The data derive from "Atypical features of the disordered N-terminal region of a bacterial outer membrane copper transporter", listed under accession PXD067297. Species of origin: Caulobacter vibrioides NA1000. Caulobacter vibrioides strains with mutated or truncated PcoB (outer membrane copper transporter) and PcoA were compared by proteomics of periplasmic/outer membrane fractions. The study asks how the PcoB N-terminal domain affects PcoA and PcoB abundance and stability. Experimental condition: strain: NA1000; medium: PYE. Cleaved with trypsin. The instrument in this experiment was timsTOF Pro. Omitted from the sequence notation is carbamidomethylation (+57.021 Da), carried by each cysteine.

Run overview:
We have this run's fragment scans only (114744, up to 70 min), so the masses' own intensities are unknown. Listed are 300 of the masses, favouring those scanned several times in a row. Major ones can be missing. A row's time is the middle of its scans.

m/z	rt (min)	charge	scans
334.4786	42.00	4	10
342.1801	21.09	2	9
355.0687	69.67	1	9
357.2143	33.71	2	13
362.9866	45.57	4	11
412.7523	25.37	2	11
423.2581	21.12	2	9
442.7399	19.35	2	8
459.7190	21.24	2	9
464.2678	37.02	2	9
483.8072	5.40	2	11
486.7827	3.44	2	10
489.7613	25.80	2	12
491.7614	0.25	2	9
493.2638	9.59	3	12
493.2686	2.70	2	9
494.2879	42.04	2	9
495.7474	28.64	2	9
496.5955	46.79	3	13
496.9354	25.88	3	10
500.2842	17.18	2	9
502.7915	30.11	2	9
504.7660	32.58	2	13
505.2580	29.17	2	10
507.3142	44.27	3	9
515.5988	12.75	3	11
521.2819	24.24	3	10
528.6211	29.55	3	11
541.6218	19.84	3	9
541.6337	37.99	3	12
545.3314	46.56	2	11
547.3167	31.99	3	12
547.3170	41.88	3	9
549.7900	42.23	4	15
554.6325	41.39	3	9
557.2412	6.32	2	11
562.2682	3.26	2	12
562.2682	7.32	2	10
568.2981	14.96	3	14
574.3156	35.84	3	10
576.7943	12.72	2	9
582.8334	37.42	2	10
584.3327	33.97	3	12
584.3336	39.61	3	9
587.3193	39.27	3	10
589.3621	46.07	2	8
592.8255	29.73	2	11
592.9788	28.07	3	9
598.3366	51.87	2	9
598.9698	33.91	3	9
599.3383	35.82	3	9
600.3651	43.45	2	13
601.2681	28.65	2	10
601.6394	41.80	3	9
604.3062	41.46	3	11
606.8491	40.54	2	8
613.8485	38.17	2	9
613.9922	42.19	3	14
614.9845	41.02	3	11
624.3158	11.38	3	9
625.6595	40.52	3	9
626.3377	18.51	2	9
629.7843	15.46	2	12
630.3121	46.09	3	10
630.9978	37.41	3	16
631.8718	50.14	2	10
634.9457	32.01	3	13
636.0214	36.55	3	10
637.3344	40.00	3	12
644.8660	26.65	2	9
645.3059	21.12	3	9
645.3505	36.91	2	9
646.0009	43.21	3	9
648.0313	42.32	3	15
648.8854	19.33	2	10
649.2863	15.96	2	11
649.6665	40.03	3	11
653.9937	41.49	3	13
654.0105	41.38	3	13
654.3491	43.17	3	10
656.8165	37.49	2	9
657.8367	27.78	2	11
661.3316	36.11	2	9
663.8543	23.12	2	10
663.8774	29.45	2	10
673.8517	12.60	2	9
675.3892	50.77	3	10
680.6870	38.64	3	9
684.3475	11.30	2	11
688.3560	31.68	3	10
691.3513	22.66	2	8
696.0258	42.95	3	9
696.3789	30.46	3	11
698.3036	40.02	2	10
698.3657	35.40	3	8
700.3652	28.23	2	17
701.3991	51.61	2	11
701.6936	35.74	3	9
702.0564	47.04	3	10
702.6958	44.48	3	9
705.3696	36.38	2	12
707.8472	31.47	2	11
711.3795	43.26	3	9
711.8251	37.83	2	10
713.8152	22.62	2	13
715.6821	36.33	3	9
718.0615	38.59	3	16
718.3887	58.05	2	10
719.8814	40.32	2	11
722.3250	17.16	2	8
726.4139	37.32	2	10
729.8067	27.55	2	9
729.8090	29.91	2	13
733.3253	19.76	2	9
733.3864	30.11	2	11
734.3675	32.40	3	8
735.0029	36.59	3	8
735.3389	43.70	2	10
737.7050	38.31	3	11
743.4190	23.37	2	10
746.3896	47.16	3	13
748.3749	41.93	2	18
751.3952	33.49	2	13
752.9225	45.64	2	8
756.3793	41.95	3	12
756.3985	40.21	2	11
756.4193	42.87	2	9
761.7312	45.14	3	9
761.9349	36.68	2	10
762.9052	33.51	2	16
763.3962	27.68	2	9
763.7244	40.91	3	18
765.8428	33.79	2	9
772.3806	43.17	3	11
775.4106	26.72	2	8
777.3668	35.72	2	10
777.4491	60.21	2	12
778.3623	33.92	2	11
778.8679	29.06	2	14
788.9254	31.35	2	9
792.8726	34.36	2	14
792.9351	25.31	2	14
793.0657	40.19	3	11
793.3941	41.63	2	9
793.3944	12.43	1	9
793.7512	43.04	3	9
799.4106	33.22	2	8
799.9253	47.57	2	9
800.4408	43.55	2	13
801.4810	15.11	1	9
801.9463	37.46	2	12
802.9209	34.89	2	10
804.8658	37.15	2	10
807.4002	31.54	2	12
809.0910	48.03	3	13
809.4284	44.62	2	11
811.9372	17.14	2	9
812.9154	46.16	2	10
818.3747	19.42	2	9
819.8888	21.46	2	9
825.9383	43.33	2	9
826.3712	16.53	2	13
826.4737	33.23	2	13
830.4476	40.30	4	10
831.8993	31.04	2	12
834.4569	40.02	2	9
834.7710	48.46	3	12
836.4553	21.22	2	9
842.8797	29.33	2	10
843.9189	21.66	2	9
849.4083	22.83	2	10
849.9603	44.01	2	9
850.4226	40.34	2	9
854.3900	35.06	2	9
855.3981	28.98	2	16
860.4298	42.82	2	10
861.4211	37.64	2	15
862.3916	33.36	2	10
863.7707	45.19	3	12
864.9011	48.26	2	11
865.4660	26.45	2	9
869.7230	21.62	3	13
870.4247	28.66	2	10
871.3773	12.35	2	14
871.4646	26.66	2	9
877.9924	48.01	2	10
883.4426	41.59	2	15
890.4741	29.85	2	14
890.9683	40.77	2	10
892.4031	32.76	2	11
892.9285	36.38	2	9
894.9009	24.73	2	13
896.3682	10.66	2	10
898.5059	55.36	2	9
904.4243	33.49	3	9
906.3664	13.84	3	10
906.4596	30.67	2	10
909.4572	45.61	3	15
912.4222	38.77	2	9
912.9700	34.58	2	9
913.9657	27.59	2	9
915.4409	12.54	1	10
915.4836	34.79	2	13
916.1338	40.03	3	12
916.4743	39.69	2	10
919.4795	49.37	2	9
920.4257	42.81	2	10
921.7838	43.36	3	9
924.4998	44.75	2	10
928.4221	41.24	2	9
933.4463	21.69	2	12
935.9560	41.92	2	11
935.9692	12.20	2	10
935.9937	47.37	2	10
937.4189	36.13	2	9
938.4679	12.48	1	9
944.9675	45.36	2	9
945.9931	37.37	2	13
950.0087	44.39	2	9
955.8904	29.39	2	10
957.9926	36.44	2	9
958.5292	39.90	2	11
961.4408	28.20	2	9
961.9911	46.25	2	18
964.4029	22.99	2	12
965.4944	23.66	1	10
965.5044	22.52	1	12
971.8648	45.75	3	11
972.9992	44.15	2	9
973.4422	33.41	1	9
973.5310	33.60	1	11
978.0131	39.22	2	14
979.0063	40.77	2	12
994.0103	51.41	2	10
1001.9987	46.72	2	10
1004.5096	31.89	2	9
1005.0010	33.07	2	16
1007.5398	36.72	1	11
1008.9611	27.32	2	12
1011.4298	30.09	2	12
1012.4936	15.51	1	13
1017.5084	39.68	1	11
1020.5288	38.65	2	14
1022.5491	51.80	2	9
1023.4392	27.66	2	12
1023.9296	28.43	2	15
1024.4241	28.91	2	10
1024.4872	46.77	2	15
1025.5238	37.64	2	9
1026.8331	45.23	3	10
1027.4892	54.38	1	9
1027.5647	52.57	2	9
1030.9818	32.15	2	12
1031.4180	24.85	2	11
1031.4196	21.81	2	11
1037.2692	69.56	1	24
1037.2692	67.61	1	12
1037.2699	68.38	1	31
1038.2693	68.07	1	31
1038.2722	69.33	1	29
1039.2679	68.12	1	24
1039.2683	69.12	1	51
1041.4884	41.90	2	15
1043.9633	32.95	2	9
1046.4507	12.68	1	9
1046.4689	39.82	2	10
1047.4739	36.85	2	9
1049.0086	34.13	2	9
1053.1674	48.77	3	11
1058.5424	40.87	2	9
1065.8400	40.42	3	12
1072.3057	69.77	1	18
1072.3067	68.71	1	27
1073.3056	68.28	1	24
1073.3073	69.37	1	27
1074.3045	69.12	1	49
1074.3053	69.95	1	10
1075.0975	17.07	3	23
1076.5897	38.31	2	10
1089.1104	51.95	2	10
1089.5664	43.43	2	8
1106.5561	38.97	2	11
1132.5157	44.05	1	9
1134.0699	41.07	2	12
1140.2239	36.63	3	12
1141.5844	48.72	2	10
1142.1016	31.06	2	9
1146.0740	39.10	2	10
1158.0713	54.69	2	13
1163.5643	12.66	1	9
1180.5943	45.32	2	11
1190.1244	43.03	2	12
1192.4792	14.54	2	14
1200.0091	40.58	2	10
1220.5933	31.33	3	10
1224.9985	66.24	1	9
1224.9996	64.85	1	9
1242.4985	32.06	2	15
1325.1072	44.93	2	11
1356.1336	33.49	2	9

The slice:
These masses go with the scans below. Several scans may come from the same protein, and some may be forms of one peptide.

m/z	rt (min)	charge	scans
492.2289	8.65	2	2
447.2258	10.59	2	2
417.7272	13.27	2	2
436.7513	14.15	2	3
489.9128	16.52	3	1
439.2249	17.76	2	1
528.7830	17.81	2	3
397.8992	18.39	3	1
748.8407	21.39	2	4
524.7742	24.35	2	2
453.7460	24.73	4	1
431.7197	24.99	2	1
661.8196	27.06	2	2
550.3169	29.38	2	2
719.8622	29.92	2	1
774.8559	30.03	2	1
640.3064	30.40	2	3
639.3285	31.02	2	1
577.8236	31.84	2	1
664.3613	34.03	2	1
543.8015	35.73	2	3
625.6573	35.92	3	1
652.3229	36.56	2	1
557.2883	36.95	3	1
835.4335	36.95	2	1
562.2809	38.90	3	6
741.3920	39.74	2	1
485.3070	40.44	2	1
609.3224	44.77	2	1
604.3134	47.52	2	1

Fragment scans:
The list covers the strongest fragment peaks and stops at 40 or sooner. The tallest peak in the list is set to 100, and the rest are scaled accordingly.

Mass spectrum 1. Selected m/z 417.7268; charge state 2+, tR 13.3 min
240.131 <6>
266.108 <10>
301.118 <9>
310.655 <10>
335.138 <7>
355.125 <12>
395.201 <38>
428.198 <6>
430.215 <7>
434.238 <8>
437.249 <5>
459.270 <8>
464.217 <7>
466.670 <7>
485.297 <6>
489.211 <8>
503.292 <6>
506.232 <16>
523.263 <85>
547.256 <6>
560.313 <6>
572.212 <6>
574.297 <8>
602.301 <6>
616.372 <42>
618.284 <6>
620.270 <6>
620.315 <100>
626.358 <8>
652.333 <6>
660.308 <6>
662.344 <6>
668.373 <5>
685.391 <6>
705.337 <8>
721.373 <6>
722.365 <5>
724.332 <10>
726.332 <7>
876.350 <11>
Best match: ITPQGYR
Confidence: 95%
Source protein: TonB-dependent receptor (CCNA_00858, A0A0H3C6P3)
Ions assigned:
  620.315 y5
  523.263 y4
  395.201 y3
  506.232 y4-NH3
  310.655 y5 2+
  721.373 y6

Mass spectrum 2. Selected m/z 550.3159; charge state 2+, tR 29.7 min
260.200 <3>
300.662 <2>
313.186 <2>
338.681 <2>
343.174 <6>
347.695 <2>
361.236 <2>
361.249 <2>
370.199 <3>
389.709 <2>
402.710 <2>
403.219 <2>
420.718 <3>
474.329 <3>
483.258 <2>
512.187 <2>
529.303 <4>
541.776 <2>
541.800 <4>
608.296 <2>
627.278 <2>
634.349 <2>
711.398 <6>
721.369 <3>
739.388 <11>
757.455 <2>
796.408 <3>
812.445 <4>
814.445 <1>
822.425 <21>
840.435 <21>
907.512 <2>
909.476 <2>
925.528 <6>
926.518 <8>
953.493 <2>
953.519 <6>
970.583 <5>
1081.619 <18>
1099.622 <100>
Best match: EGRPWLTIK
Confidence: 99%
Source protein: Riboflavin biosynthesis protein RibD (CCNA_00929, A0A0H3C5Y7)
Ions assigned:
  1099.622 precursor
  822.425 b7-H2O
  840.435 b7
  739.388 b6
  953.519 b8
  711.398 a6
  343.174 b3
  925.528 a8
  970.583 y8
  541.800 precursor-NH3 2+
  812.445 a7
  260.200 y2
  721.369 b6-H2O
  370.199 b6 2+
  420.718 b7 2+
  474.329 y4
  757.455 y6
  608.296 b5-H2O
  361.249 y3

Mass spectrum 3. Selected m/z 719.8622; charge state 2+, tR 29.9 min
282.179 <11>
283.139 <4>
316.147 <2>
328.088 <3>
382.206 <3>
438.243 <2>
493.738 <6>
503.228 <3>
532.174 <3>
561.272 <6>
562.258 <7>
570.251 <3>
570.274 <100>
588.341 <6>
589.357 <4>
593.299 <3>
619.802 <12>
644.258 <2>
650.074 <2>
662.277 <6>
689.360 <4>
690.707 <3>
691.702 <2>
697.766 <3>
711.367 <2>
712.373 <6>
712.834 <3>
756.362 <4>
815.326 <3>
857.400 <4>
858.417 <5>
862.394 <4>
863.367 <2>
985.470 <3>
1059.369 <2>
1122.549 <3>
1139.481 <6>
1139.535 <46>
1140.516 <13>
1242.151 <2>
Best match: VTVPGQTYDVTMK
Confidence: 99%
Source protein: TonB-dependent receptor (CCNA_01021, A0A0H3C6A4)
Ions assigned:
  570.274 y10 2+
  1139.535 y10
  619.802 y11 2+
  282.179 b3-H2O
  561.272 y10-H2O 2+
  662.277 int(PGQTYD)
  283.139 int(PGQ)
  756.362 y6
  857.400 y7
  382.206 int(VPGQ)
  985.470 y8
  593.299 y5

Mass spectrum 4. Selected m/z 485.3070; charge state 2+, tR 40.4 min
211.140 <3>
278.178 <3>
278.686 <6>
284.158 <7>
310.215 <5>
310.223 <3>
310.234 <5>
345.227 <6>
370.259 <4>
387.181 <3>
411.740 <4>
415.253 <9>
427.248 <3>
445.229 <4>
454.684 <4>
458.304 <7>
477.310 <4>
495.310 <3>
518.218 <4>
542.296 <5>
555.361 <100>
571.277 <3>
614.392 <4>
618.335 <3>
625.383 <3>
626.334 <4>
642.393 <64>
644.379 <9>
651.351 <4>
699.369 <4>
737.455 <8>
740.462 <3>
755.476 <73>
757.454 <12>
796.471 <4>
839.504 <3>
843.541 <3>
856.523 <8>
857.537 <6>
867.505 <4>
Best match: LTLSPLIGR
Confidence: 99%
Source protein: Putative membrane protein insertion efficiency factor (CCNA_00495, B8GZS6)
Ions assigned:
  555.361 y5
  755.476 y7
  642.393 y6
  415.253 b4
  737.455 y7-H2O
  856.523 y8
  458.304 y4
  345.227 y3
  310.215 b3-H2O
  625.383 b6
  839.504 y8-NH3

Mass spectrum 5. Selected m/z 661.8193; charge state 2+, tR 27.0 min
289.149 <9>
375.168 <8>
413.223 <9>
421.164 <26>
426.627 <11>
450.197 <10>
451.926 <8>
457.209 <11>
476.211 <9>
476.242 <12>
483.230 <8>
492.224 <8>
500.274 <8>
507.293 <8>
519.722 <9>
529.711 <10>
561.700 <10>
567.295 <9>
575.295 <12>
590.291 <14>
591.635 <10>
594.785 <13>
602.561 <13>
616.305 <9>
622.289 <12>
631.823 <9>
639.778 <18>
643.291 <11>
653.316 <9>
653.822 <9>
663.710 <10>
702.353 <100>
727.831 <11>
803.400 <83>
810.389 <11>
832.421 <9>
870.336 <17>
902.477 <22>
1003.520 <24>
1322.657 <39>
Best match: N[+0.9840]GFTVTGAAEAQR
Confidence: 75%
Source protein: TonB-dependent receptor (CCNA_01021, A0A0H3C6A4), if the peptide is right
Ions assigned:
  702.353 y7
  803.400 y8
  421.164 b4
  1003.520 y10
  902.477 y9
  653.822 precursor-NH3 2+ isotope
  653.316 precursor-NH3 2+

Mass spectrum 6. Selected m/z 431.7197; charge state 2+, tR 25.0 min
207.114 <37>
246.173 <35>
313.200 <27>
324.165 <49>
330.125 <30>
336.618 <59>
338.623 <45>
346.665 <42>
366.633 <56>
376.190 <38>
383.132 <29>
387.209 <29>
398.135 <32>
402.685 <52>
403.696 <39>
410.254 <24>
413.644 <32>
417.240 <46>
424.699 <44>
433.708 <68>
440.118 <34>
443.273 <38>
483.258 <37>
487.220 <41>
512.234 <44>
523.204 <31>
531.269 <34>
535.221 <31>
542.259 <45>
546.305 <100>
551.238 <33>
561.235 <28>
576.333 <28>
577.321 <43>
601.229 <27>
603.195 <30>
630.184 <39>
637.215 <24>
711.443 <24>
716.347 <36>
Best match: WTVDDVK
Confidence: 60%
Source protein: tRNA pseudouridine synthase A (truA, B8GYF0), if the peptide is right
Ions assigned:
  387.209 b3

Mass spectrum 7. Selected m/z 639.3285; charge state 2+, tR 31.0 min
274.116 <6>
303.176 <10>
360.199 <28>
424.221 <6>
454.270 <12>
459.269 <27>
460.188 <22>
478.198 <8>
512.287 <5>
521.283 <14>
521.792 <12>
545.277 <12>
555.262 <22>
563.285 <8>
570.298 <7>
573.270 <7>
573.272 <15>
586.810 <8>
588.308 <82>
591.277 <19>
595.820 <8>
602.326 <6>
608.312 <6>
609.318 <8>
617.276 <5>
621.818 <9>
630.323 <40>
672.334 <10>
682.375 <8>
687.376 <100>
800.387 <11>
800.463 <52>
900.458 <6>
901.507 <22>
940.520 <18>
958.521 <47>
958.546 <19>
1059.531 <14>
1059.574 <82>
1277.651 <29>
Best match: SMTGTLVEVGAGR
Confidence: 99%
Source protein: tRNA pseudouridine synthase A (truA, B8GYF0)
Ions assigned:
  687.376 y7
  588.308 y6
  1059.574 y11
  800.463 y8
  958.521 y10
  630.323 precursor-H2O 2+
  1277.651 precursor
  360.199 y4
  459.269 y5
  901.507 y9
  460.188 b5-H2O
  591.277 b6
  940.520 y10-H2O
  521.283 y11-H2O 2+
  303.176 y3
  672.334 b7-H2O
  478.198 b5
  595.820 y12 2+
  563.285 a6
  586.810 y12-H2O 2+
  570.298 y6-H2O
  573.270 b6-H2O
  900.458 b9-H2O

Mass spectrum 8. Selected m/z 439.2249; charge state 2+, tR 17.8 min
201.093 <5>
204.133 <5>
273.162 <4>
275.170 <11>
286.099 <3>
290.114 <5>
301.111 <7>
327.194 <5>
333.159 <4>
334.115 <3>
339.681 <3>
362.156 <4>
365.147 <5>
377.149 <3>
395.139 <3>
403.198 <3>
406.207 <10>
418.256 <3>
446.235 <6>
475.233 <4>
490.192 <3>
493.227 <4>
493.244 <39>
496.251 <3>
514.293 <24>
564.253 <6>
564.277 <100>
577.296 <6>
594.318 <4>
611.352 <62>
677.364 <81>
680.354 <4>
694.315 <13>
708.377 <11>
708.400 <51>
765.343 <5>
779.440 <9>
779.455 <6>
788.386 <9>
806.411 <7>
Best match: AELASMAGK
Confidence: 99%
Source protein: N-succinylglutamate 5-semialdehyde dehydrogenase 2 (astD2, Q9A7W2)
Ions assigned:
  564.277 y6
  677.364 y7
  493.244 y5
  275.170 y3
  406.207 y4
  788.386 y8-H2O
  806.411 y8
  204.133 y2
  290.114 int(ASM)
  475.233 y5-H2O
  403.198 int(LASM)

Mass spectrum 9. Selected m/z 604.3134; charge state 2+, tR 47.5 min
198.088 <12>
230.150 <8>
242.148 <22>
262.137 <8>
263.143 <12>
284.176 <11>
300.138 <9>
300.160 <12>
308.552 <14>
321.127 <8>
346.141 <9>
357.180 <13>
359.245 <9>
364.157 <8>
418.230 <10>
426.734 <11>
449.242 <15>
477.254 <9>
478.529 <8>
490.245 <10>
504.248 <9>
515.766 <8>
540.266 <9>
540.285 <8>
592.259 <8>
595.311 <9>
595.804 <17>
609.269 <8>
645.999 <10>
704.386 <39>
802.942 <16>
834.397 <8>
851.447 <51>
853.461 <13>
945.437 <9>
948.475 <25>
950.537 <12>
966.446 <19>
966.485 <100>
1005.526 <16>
Best match: GALDFTDLIDK
Confidence: 99%
Source protein: DNA 3'-5' helicase (addA, A0A0H3CCR6)
Ions assigned:
  966.485 y8
  851.447 y7
  704.386 y6
  948.475 y8-H2O
  242.148 b3
  595.804 precursor-NH3 2+
  357.180 b4
  595.311 precursor-H2O 2+
  504.248 b5
  262.137 y2
  540.285 y9 2+

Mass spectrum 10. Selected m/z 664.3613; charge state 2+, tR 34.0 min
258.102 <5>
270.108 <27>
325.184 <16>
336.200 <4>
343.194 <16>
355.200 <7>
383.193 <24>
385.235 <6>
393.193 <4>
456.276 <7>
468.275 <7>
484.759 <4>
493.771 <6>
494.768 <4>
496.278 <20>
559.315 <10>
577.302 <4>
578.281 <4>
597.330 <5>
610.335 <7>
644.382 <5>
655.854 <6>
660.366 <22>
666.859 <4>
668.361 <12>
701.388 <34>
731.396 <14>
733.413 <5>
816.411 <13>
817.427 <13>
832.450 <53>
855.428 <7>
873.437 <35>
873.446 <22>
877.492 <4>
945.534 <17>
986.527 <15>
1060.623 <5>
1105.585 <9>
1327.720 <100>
Best match: PGDLITATGEVVR
Confidence: 99%
Source protein: Thioesterase superfamily protein (CCNA_02169, A0A0H3CA05)
Ions assigned:
  1327.720 precursor
  832.450 y8
  270.108 b3
  383.193 b4
  660.366 y6
  496.278 b5
  945.534 y9
  731.396 y7
  668.361 b7
  559.315 y5
  655.854 precursor-NH3 2+
  597.330 b6

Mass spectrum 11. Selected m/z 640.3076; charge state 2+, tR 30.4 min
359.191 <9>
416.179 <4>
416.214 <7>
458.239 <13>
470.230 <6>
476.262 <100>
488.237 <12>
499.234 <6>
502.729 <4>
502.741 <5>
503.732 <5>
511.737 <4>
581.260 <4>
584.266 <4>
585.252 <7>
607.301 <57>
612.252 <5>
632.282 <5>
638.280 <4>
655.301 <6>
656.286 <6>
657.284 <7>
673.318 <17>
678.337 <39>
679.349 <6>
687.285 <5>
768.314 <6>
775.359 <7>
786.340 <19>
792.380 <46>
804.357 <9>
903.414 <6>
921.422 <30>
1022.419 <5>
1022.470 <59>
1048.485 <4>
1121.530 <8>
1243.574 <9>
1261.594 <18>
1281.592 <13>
Best match: TGVTENAMPFGR
Confidence: 99%
Source protein: N-succinylglutamate 5-semialdehyde dehydrogenase 2 (astD2, Q9A7W2)
Ions assigned:
  476.262 y4
  1022.470 y9
  607.301 y5
  792.380 y7
  678.337 y6
  921.422 y8
  786.340 b8-H2O
  673.318 b7
  488.237 b5
  804.357 b8
  359.191 b4
  1121.530 y10
  775.359 y7-NH3
  585.252 b6-NH3
  656.286 b7-NH3
  470.230 b5-H2O
  655.301 b7-H2O
  903.414 y8-H2O
  416.179 int(TENA)
  502.729 y9-H2O 2+
  511.737 y9 2+
  581.260 y11-NH3 2+
  1048.485 b10
  584.266 b6-H2O

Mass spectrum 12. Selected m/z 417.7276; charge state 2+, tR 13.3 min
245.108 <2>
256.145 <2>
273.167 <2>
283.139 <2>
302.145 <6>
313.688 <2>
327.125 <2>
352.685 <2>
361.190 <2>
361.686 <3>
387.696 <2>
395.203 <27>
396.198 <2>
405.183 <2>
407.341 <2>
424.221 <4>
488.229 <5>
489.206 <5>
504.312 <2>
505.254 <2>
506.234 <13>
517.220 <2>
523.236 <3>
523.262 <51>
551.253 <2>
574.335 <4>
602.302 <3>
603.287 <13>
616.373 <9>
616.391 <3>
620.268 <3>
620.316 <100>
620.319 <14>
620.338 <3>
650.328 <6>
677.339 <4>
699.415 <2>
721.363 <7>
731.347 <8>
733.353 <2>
Same precursor as scan 1 and at about the same time. Recurring here: that scan's y3, y4, y5 and y6.
Best match: ITPQGYR
Confidence: 98%
Source protein: TonB-dependent receptor (CCNA_00858, A0A0H3C6P3)
Ions assigned:
  620.316 y5
  523.262 y4
  395.203 y3
  603.287 y5-NH3
  506.234 y4-NH3
  721.363 y6
  302.145 y5-NH3 2+
  361.190 y6 2+
  283.139 int(PQG)
  505.254 y4-H2O

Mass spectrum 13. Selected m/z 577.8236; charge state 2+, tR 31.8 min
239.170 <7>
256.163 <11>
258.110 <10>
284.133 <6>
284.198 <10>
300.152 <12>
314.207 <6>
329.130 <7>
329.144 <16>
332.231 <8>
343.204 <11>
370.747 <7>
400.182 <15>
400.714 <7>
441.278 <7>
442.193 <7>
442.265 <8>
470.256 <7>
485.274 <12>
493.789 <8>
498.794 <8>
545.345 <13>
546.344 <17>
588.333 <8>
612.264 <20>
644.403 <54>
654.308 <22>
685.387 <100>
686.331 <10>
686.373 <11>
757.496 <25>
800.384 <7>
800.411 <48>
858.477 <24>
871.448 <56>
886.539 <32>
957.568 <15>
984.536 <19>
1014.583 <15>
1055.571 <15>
Best match: VALADPEQALK
Confidence: 99%
Source protein: AraC-family transcriptional regulator (CCNA_01744, A0A0H3CA73)
Ions assigned:
  685.387 y6
  871.448 y8
  800.411 y7
  984.536 y9
  329.144 int(EQA)
  1055.571 y10
  343.204 y6 2+
  256.163 int(ALA)
  258.110 int(EQ)
  284.198 b3
  588.333 y5
  442.265 y4-NH3
  400.714 y7 2+
  470.256 b5
  441.278 y4-H2O
  314.207 y3-NH3

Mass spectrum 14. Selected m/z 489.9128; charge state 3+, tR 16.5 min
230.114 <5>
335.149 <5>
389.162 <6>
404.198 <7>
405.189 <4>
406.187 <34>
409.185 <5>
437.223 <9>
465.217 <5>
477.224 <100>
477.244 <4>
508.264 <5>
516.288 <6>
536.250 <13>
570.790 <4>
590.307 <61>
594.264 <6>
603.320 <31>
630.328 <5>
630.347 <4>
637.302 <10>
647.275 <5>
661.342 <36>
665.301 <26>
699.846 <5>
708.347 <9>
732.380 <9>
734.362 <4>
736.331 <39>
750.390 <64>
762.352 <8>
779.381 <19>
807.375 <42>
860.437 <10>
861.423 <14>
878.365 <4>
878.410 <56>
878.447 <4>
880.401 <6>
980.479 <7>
Best match: AGQAHAEAAALAACR
Confidence: 90%
Source protein: Riboflavin biosynthesis protein RibD (CCNA_00929, A0A0H3C5Y7)
Ions assigned:
  477.224 y4
  590.307 y5
  878.410 b10
  807.375 b9
  736.331 b8
  661.342 y6
  406.187 y3
  665.301 b7
  779.381 a9
  536.250 b6
  637.302 a7
  437.223 a5
  732.380 y7
  389.162 y3-NH3
  335.149 y2
  508.264 a6
  409.185 int(AHAE)
  465.217 b5
  570.790 y11 2+
  734.362 precursor 2+
Likely co-fragmented peptide: TQFSNNIR [z=2] - b2 230.114, y4 516.288, y5 603.320, y6 750.390, y7 878.447

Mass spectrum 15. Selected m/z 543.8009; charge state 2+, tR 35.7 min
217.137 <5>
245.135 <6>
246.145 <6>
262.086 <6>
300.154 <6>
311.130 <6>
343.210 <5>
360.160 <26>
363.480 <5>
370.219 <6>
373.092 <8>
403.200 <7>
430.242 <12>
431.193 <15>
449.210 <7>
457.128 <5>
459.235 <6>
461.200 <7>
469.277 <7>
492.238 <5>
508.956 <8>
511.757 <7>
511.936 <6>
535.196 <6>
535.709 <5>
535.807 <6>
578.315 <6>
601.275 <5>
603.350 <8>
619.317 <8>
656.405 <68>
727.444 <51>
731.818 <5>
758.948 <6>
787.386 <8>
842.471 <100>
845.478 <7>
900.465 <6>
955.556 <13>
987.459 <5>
Best match: MIDAILSPAR
Confidence: 99%
Source protein: Riboflavin biosynthesis protein RibD (CCNA_00929, A0A0H3C5Y7)
Ions assigned:
  842.471 y8
  656.405 y6
  727.444 y7
  360.160 b3
  431.193 b4
  955.556 y9
  430.242 y4
  403.200 a4
  469.277 y9-H2O 2+
  300.154 int(IDA)
  245.135 b2
  217.137 a2
  343.210 y3

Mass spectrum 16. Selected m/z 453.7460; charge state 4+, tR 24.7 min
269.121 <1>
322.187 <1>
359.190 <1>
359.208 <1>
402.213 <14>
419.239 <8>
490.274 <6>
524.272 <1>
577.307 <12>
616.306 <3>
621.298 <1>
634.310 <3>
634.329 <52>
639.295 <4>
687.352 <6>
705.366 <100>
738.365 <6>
Best match: no reliable match
Part of the spectrum fits: SLAGSAPFR [z=2] - y2 322.187, y3 419.239, y4 490.274, y5 577.307, y6 634.329, y7 705.366

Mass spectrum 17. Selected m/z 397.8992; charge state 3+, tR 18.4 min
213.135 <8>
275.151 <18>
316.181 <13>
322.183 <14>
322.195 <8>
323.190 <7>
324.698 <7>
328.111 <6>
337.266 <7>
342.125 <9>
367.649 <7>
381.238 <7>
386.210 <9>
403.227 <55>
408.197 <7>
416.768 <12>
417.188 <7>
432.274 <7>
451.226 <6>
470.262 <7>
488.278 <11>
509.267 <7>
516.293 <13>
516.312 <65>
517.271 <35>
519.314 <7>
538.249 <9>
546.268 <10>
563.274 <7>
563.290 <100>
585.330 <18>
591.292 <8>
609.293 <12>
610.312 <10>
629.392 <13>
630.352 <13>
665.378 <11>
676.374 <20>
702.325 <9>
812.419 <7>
Best match: RYKDILVER
Confidence: 90%
Source protein: N-succinylglutamate 5-semialdehyde dehydrogenase 2 (astD2, Q9A7W2)
Ions assigned:
  563.290 b4
  516.312 y4
  403.227 y3
  676.374 b5
  629.392 y5
  546.268 b4-NH3

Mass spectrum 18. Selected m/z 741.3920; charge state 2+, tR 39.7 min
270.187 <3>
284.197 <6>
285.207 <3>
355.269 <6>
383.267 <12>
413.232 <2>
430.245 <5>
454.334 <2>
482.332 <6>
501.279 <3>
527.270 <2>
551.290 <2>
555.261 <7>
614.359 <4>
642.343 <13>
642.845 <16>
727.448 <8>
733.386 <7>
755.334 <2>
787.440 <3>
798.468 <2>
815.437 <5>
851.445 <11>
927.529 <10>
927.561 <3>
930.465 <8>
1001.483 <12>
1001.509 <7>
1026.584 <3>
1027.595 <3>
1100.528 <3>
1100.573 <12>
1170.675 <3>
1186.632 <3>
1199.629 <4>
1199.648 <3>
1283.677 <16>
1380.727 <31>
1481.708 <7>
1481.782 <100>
Best match: TPPCVEAILASPAR
Confidence: 99%
Source protein: Riboflavin biosynthesis protein RibD (CCNA_00929, A0A0H3C5Y7)
Ions assigned:
  1481.782 precursor
  1380.727 y13
  1283.677 y12
  642.845 y12 2+ isotope
  642.343 y12 2+
  927.529 y9
  727.448 y7
  555.261 b5
  430.245 y4
  614.359 y6
  1027.595 y10 isotope
  1026.584 y10
  1186.632 y11
  501.279 y5
  755.334 b7
  798.468 y8
Likely co-fragmented peptide: AVLVVADNDNALLR [z=2] - b3 284.197, b4 383.267, b5 482.332, y7 815.437, y8 930.465, y9 1001.509, y10 1100.573

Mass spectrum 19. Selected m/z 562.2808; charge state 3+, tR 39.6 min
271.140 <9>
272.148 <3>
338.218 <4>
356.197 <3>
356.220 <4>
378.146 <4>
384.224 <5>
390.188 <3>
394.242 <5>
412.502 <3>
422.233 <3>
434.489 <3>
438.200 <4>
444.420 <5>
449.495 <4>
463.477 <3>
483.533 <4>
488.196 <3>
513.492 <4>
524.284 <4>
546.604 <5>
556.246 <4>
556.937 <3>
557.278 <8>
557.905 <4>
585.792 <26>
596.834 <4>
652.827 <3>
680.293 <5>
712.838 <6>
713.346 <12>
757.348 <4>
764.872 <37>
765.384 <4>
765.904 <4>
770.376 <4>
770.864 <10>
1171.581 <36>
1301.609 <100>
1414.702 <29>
Best match: not identified

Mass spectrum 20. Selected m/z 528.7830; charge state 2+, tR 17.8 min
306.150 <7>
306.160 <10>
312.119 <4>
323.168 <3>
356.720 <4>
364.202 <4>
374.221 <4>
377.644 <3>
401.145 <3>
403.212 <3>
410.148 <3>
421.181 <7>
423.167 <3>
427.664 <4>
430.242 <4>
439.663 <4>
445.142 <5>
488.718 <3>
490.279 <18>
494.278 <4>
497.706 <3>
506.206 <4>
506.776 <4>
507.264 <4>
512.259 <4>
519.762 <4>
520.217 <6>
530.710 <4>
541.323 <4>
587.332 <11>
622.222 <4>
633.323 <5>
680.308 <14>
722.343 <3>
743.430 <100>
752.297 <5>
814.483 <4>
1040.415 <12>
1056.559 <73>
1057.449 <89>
Best match: TPDPRPFAR
Confidence: 85%
Source protein: Riboflavin biosynthesis protein RibD (CCNA_00929, A0A0H3C5Y7)
Ions assigned:
  743.430 y6
  1056.559 precursor
  490.279 y4

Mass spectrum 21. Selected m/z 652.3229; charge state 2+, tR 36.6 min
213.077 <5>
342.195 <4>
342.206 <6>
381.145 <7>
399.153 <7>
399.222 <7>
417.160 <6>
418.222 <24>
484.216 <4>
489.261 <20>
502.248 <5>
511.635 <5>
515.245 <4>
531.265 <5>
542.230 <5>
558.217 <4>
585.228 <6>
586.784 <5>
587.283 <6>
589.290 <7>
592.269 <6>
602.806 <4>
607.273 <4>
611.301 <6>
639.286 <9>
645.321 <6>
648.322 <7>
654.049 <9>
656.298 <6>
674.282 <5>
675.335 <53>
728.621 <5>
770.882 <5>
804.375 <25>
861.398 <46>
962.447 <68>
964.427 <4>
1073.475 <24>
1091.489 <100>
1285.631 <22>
Best match: LVETGEWAGWR
Confidence: 99%
Source protein: Thioesterase superfamily protein (CCNA_02169, A0A0H3CA05)
Ions assigned:
  1091.489 y9
  962.447 y8
  675.335 y5
  861.398 y7
  804.375 y6
  418.222 y3
  1073.475 y9-H2O
  489.261 y4
  587.283 y10-H2O 2+ isotope
  611.301 b6-H2O
  417.160 int(ETGE)
  342.206 b3
  586.784 y10-H2O 2+

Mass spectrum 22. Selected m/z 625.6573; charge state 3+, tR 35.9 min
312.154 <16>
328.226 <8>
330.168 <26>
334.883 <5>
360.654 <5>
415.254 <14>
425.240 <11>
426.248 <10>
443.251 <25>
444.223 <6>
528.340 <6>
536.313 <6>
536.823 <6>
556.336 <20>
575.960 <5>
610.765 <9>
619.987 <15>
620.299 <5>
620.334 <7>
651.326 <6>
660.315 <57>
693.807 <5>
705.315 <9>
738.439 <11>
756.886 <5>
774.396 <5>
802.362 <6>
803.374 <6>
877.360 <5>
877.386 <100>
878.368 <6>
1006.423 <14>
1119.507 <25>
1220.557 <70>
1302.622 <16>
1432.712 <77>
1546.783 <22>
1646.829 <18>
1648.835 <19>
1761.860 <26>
Best match: IDTLLVTLEPCNHHGR
Confidence: 99%
Source protein: Riboflavin biosynthesis protein RibD (CCNA_00929, A0A0H3C5Y7)
Ions assigned:
  877.386 y7
  1432.712 y12
  1220.557 y10
  660.315 y11 2+
  1761.860 y15
  330.168 b3
  1119.507 y9
  443.251 b4
  556.336 b5
  1646.829 y14
  1302.622 y11-NH3
  312.154 b3-H2O
  619.987 precursor-NH3 3+
  415.254 a4
  1006.423 y8
  738.439 b7-H2O
  425.240 b4-H2O
  528.340 a5
  620.299 y5

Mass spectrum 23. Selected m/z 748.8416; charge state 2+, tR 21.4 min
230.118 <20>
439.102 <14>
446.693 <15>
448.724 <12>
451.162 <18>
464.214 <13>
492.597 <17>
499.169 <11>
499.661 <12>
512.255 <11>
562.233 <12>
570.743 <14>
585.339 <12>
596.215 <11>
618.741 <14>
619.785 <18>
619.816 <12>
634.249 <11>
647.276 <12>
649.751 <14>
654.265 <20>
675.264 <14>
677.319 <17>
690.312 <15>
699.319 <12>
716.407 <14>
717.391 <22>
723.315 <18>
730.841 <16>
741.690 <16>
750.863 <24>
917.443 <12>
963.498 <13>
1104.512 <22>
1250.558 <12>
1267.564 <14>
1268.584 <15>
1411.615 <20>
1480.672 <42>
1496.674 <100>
Best match: TQYANQNEFEPR
Confidence: 90%
Source protein: TonB-dependent receptor (CCNA_01021, A0A0H3C6A4)
Ions assigned:
  1496.674 precursor
  1104.512 y9
  677.319 y5
  1267.564 y10
  464.214 b4
  1250.558 y10-NH3

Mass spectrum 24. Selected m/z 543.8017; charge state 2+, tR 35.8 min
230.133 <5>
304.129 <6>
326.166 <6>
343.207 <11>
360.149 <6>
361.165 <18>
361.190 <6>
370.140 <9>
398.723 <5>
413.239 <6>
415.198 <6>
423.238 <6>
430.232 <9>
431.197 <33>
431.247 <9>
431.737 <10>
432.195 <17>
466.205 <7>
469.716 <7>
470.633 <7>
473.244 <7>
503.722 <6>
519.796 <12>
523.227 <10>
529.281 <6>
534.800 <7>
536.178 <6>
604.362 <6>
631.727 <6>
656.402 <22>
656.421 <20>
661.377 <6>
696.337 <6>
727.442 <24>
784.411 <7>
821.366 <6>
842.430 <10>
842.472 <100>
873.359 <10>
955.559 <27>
Same precursor as scan 15 and at about the same time. Recurring here: that scan's b4, y3, y6, y7, y8 and y9.
Best match: MIDAILSPAR
Confidence: 99%
Source protein: Riboflavin biosynthesis protein RibD (CCNA_00929, A0A0H3C5Y7)
Ions assigned:
  842.472 y8
  431.197 b4
  955.559 y9
  727.442 y7
  656.402 y6
  343.207 y3
  534.800 precursor-H2O 2+
  413.239 int(IDAI)

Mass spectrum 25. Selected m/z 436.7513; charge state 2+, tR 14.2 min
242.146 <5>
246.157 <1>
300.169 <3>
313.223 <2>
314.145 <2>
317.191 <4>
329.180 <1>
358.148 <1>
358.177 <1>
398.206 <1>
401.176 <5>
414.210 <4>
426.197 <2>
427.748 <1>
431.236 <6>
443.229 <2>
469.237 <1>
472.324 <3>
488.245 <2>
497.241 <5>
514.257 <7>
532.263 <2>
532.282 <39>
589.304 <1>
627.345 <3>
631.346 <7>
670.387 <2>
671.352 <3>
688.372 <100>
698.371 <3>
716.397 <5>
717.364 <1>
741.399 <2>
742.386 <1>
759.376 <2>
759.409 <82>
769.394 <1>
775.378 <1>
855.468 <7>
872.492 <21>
Best match: IAGVTNAAR
Confidence: 99%
Source protein: TonB-dependent receptor (CCNA_00858, A0A0H3C6P3)
Ions assigned:
  688.372 y7
  759.409 y8
  532.282 y5
  872.492 precursor
  631.346 y6
  431.236 y4
  242.146 b3
  414.210 y4-NH3
  317.191 y3
  671.352 y7-NH3
  627.345 b7
  698.371 b8
  300.169 y3-NH3
  670.387 a8
  741.399 y8-H2O
  246.157 y2
  742.386 y8-NH3
  427.748 precursor-H2O 2+
  329.180 int(AGVT)
Likely co-fragmented peptide: REDLIAR [z=2] - b3 401.176, y4 472.324, b4 514.257, y6 716.397

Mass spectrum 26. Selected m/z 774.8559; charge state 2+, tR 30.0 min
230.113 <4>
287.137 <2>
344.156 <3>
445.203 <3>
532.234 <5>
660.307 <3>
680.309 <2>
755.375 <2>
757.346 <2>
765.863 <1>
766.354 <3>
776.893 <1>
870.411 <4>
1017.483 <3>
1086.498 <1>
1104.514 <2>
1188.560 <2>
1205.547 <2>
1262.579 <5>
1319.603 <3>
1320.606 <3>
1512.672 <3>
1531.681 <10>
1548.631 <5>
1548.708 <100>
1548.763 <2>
Best match: PRPEQFDFSTGGPN
Confidence: 99%
Source protein: TonB-dependent receptor (CCNA_00858, A0A0H3C6P3)
Ions assigned:
  1548.708 precursor
  1262.579 b11
  532.234 y6
  230.113 y2
  870.411 b7
  445.203 y5
  1017.483 b8
  660.307 b12 2+
  344.156 y4
  1320.606 b12 isotope
  766.354 precursor-NH3 2+
  1319.603 b12
  1104.514 b9
  1205.547 b10
  287.137 y3
  755.375 b6
  765.863 precursor-H2O 2+
  1086.498 b9-H2O

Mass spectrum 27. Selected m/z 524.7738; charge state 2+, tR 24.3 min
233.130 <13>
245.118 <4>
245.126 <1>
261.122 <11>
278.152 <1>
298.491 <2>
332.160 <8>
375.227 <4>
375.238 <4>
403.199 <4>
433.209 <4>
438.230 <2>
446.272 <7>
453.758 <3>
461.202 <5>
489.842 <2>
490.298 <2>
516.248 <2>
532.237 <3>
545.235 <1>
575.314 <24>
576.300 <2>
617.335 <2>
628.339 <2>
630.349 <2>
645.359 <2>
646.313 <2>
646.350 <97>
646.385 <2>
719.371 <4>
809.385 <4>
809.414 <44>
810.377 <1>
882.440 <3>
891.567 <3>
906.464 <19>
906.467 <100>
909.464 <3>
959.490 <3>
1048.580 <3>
Best match: AAPYAEALSR
Confidence: 99%
Source protein: N-succinylglutamate 5-semialdehyde dehydrogenase 2 (astD2, Q9A7W2)
Ions assigned:
  906.467 y8
  646.350 y6
  809.414 y7
  575.314 y5
  233.130 int(PY-CO)
  261.122 int(PY)
  332.160 int(APY)
  446.272 y4
  461.202 int(PYAE)
  375.238 y3
  403.199 b4
  532.237 int(PYAEA)
  959.490 y9-H2O
  628.339 y6-H2O
  245.126 y2-NH3

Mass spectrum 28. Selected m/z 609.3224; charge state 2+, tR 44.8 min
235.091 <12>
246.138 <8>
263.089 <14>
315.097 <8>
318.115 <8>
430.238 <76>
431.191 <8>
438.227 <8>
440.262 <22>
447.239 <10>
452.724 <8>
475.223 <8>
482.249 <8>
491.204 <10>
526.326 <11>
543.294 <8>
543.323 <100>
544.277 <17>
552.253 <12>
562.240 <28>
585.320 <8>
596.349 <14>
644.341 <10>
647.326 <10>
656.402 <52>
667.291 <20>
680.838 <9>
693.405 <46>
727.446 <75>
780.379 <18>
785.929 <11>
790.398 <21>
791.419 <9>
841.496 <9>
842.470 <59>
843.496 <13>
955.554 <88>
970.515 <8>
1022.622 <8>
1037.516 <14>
Compared with scan 24, this peptide measures about 131.04 Da heavier. Shared peaks include that scan's y6, y7, y8 and y9. Shifted by that mass: scan 24's b4 to 562.240 (b5 here).
Best match: MMIDAILSPAR
Confidence: 99%
Source protein: Riboflavin biosynthesis protein RibD (CCNA_00929, A0A0H3C5Y7)
Ions assigned:
  543.323 y5
  955.554 y9
  430.238 y4
  727.446 y7
  842.470 y8
  656.402 y6
  562.240 b5
  263.089 b2
  235.091 a2
  491.204 b4
  431.191 int(MIDA)

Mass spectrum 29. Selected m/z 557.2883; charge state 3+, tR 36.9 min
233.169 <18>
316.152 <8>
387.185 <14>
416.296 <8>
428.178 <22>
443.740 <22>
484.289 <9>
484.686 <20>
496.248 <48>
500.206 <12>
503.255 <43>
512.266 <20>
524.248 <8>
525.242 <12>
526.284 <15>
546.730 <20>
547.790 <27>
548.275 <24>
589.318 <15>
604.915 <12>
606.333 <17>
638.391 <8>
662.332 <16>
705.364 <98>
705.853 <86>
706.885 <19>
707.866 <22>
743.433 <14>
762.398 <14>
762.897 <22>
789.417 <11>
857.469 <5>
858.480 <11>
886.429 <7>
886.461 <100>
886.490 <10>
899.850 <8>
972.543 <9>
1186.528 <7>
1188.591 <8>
Best match: FLSDLAHPEASDLVR
Confidence: 90%
Source protein: Riboflavin biosynthesis protein RibD (CCNA_00929, A0A0H3C5Y7)
Ions assigned:
  886.461 y8
  705.364 y13 2+
  503.255 y9-H2O 2+
  547.790 y10 2+
  443.740 y8 2+
  512.266 y9 2+
  233.169 a2
  500.206 int(PEASD)
  789.417 y7
  484.289 y4-H2O
  316.152 int(LSD)

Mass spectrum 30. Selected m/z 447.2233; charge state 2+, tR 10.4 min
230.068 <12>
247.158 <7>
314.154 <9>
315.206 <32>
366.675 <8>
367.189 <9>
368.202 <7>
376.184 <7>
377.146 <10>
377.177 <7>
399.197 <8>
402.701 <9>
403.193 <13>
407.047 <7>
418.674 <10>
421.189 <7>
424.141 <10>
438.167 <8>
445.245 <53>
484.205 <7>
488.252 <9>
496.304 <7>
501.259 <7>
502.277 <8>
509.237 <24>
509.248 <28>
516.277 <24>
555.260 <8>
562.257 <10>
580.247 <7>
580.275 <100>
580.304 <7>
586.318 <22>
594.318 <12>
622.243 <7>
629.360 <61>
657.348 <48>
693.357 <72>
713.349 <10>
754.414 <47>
Against scan 8, this peptide measures about 16.00 Da heavier. Shifted by that mass: that scan's y5 to 509.237, y6 to 580.275, y7 to 693.357.
Best match: AELASM[+15.9949]AGK
Confidence: 90%
Source protein: N-succinylglutamate 5-semialdehyde dehydrogenase 2 (astD2, Q9A7W2)
Ions assigned:
  580.275 y6
  693.357 y7
  629.360 y7-CH4SO
  516.277 y6-CH4SO
  509.237 y5
  403.193 y8-NH3 2+
  377.146 int(ASM[+15.9949]A)
  562.257 y6-H2O
  402.701 y8-H2O 2+

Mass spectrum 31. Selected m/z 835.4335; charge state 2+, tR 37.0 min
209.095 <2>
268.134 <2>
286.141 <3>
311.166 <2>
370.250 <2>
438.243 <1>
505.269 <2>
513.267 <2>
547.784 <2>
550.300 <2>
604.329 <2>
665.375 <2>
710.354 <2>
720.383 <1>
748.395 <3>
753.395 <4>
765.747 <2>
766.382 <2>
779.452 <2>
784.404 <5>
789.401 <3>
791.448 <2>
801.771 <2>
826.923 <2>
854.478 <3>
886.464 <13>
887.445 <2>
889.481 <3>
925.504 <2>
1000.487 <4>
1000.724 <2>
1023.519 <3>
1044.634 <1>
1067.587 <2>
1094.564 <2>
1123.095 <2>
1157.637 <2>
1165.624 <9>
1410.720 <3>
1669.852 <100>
The same neutral mass as scan 29, in a different charge state and at about the same time. The peaks in common include that scan's y7, y8 and y10 2+.
Best match: FLSDLAHPEASDLVR
Confidence: 90%
Source protein: Riboflavin biosynthesis protein RibD (CCNA_00929, A0A0H3C5Y7)
Ions assigned:
  1669.852 precursor
  886.464 y8
  784.404 b7
  753.395 y14-NH3 2+
  1023.519 y9
  789.401 y7
  604.329 y11 2+
  766.382 b7-H2O
  547.784 y10 2+
  1094.564 y10
  370.250 y3-NH3
  826.923 precursor-NH3 2+

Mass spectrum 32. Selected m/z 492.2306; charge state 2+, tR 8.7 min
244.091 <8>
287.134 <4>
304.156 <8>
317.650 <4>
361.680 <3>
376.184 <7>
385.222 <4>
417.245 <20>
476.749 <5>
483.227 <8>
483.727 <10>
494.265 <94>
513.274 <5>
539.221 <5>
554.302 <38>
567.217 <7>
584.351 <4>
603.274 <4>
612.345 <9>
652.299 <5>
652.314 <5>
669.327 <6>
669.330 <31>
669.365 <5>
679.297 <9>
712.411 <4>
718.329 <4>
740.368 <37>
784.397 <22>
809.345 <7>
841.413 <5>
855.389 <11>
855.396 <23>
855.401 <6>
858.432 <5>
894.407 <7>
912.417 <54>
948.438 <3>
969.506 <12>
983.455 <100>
Best match: AGDADHIER
Confidence: 99%
Source protein: Riboflavin biosynthesis protein RibD (CCNA_00929, A0A0H3C5Y7)
Ions assigned:
  983.455 precursor
  912.417 y8
  554.302 y4
  740.368 y6
  669.330 y5
  855.396 y7
  417.245 y3
  483.227 precursor-H2O 2+
  244.091 b3
  567.217 b6
  894.407 y8-H2O
  809.345 b8
  652.299 y5-NH3
  539.221 a6
  287.134 y2-NH3
  361.680 y6-H2O 2+

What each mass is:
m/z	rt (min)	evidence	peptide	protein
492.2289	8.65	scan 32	AGDADHIER	Riboflavin biosynthesis protein RibD (A0A0H3C5Y7)
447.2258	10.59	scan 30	AELASM[+15.9949]AGK	astD2
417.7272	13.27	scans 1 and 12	ITPQGYR	TonB-dependent receptor (A0A0H3C6P3)
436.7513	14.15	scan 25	IAGVTNAAR	TonB-dependent receptor (A0A0H3C6P3)
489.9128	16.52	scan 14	AGQAHAEAAALAACR	Riboflavin biosynthesis protein RibD (A0A0H3C5Y7)
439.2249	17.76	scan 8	AELASMAGK	astD2
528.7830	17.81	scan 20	TPDPRPFAR	Riboflavin biosynthesis protein RibD (A0A0H3C5Y7)
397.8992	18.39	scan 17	RYKDILVER	astD2
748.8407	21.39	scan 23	TQYANQNEFEPR	TonB-dependent receptor (A0A0H3C6A4)
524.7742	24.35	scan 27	AAPYAEALSR	astD2
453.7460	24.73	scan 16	unknown	-
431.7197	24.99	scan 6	WTVDDVK (uncertain)	truA, if the peptide is right
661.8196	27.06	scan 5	N[+0.9840]GFTVTGAAEAQR (uncertain)	TonB-dependent receptor (A0A0H3C6A4), if the peptide is right
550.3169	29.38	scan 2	EGRPWLTIK	Riboflavin biosynthesis protein RibD (A0A0H3C5Y7)
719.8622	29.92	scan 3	VTVPGQTYDVTMK	TonB-dependent receptor (A0A0H3C6A4)
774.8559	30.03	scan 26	PRPEQFDFSTGGPN	TonB-dependent receptor (A0A0H3C6P3)
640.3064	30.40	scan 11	TGVTENAMPFGR	astD2
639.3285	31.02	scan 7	SMTGTLVEVGAGR	truA
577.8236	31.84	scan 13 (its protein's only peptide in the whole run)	VALADPEQALK	AraC-family transcriptional regulator (A0A0H3CA73) (rests on one peptide)
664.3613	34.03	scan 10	PGDLITATGEVVR	Thioesterase superfamily protein (A0A0H3CA05)
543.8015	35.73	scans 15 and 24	MIDAILSPAR	Riboflavin biosynthesis protein RibD (A0A0H3C5Y7)
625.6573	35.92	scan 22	IDTLLVTLEPCNHHGR	Riboflavin biosynthesis protein RibD (A0A0H3C5Y7)
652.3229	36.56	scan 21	LVETGEWAGWR	Thioesterase superfamily protein (A0A0H3CA05)
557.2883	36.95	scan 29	FLSDLAHPEASDLVR	Riboflavin biosynthesis protein RibD (A0A0H3C5Y7)
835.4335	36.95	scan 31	FLSDLAHPEASDLVR	Riboflavin biosynthesis protein RibD (A0A0H3C5Y7)
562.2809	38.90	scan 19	unknown	-
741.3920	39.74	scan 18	TPPCVEAILASPAR	Riboflavin biosynthesis protein RibD (A0A0H3C5Y7)
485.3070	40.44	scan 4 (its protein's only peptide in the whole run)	LTLSPLIGR	CCNA_00495 (rests on one peptide)
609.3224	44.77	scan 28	MMIDAILSPAR	Riboflavin biosynthesis protein RibD (A0A0H3C5Y7)
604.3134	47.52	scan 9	GALDFTDLIDK	addA

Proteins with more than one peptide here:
- Scans 1, 12, 25 and 26: 3 peptides of TonB-dependent receptor (CCNA_00858, A0A0H3C6P3). These scans cover residues 650-656, 689-697 and 724-737 of its 737 residues.
- Scans 2, 14, 15, 18, 20, 22, 24, 28, 29, 31 and 32: 9 peptides of Riboflavin biosynthesis protein RibD (CCNA_00929, A0A0H3C5Y7). These scans cover residues 1-11, 56-70, 78-107, 137-151, 166-174, 230-238 and 315-323 of its 331 residues.
- Scans 3 and 23: 2 peptides of TonB-dependent receptor (CCNA_01021, A0A0H3C6A4). These scans cover residues 673-685 and 1017-1028 of its 1037 residues. Scan 5 may belong here too.
- Scans 8, 11, 17, 27 and 30: 4 peptides of N-succinylglutamate 5-semialdehyde dehydrogenase 2 (astD2, Q9A7W2). These scans cover residues 69-87, 98-106 and 118-129 of its 485 residues.
- Scans 10 and 21: 2 peptides of Thioesterase superfamily protein (CCNA_02169, A0A0H3CA05). These scans cover residues 13-23 and 106-118 of its 150 residues.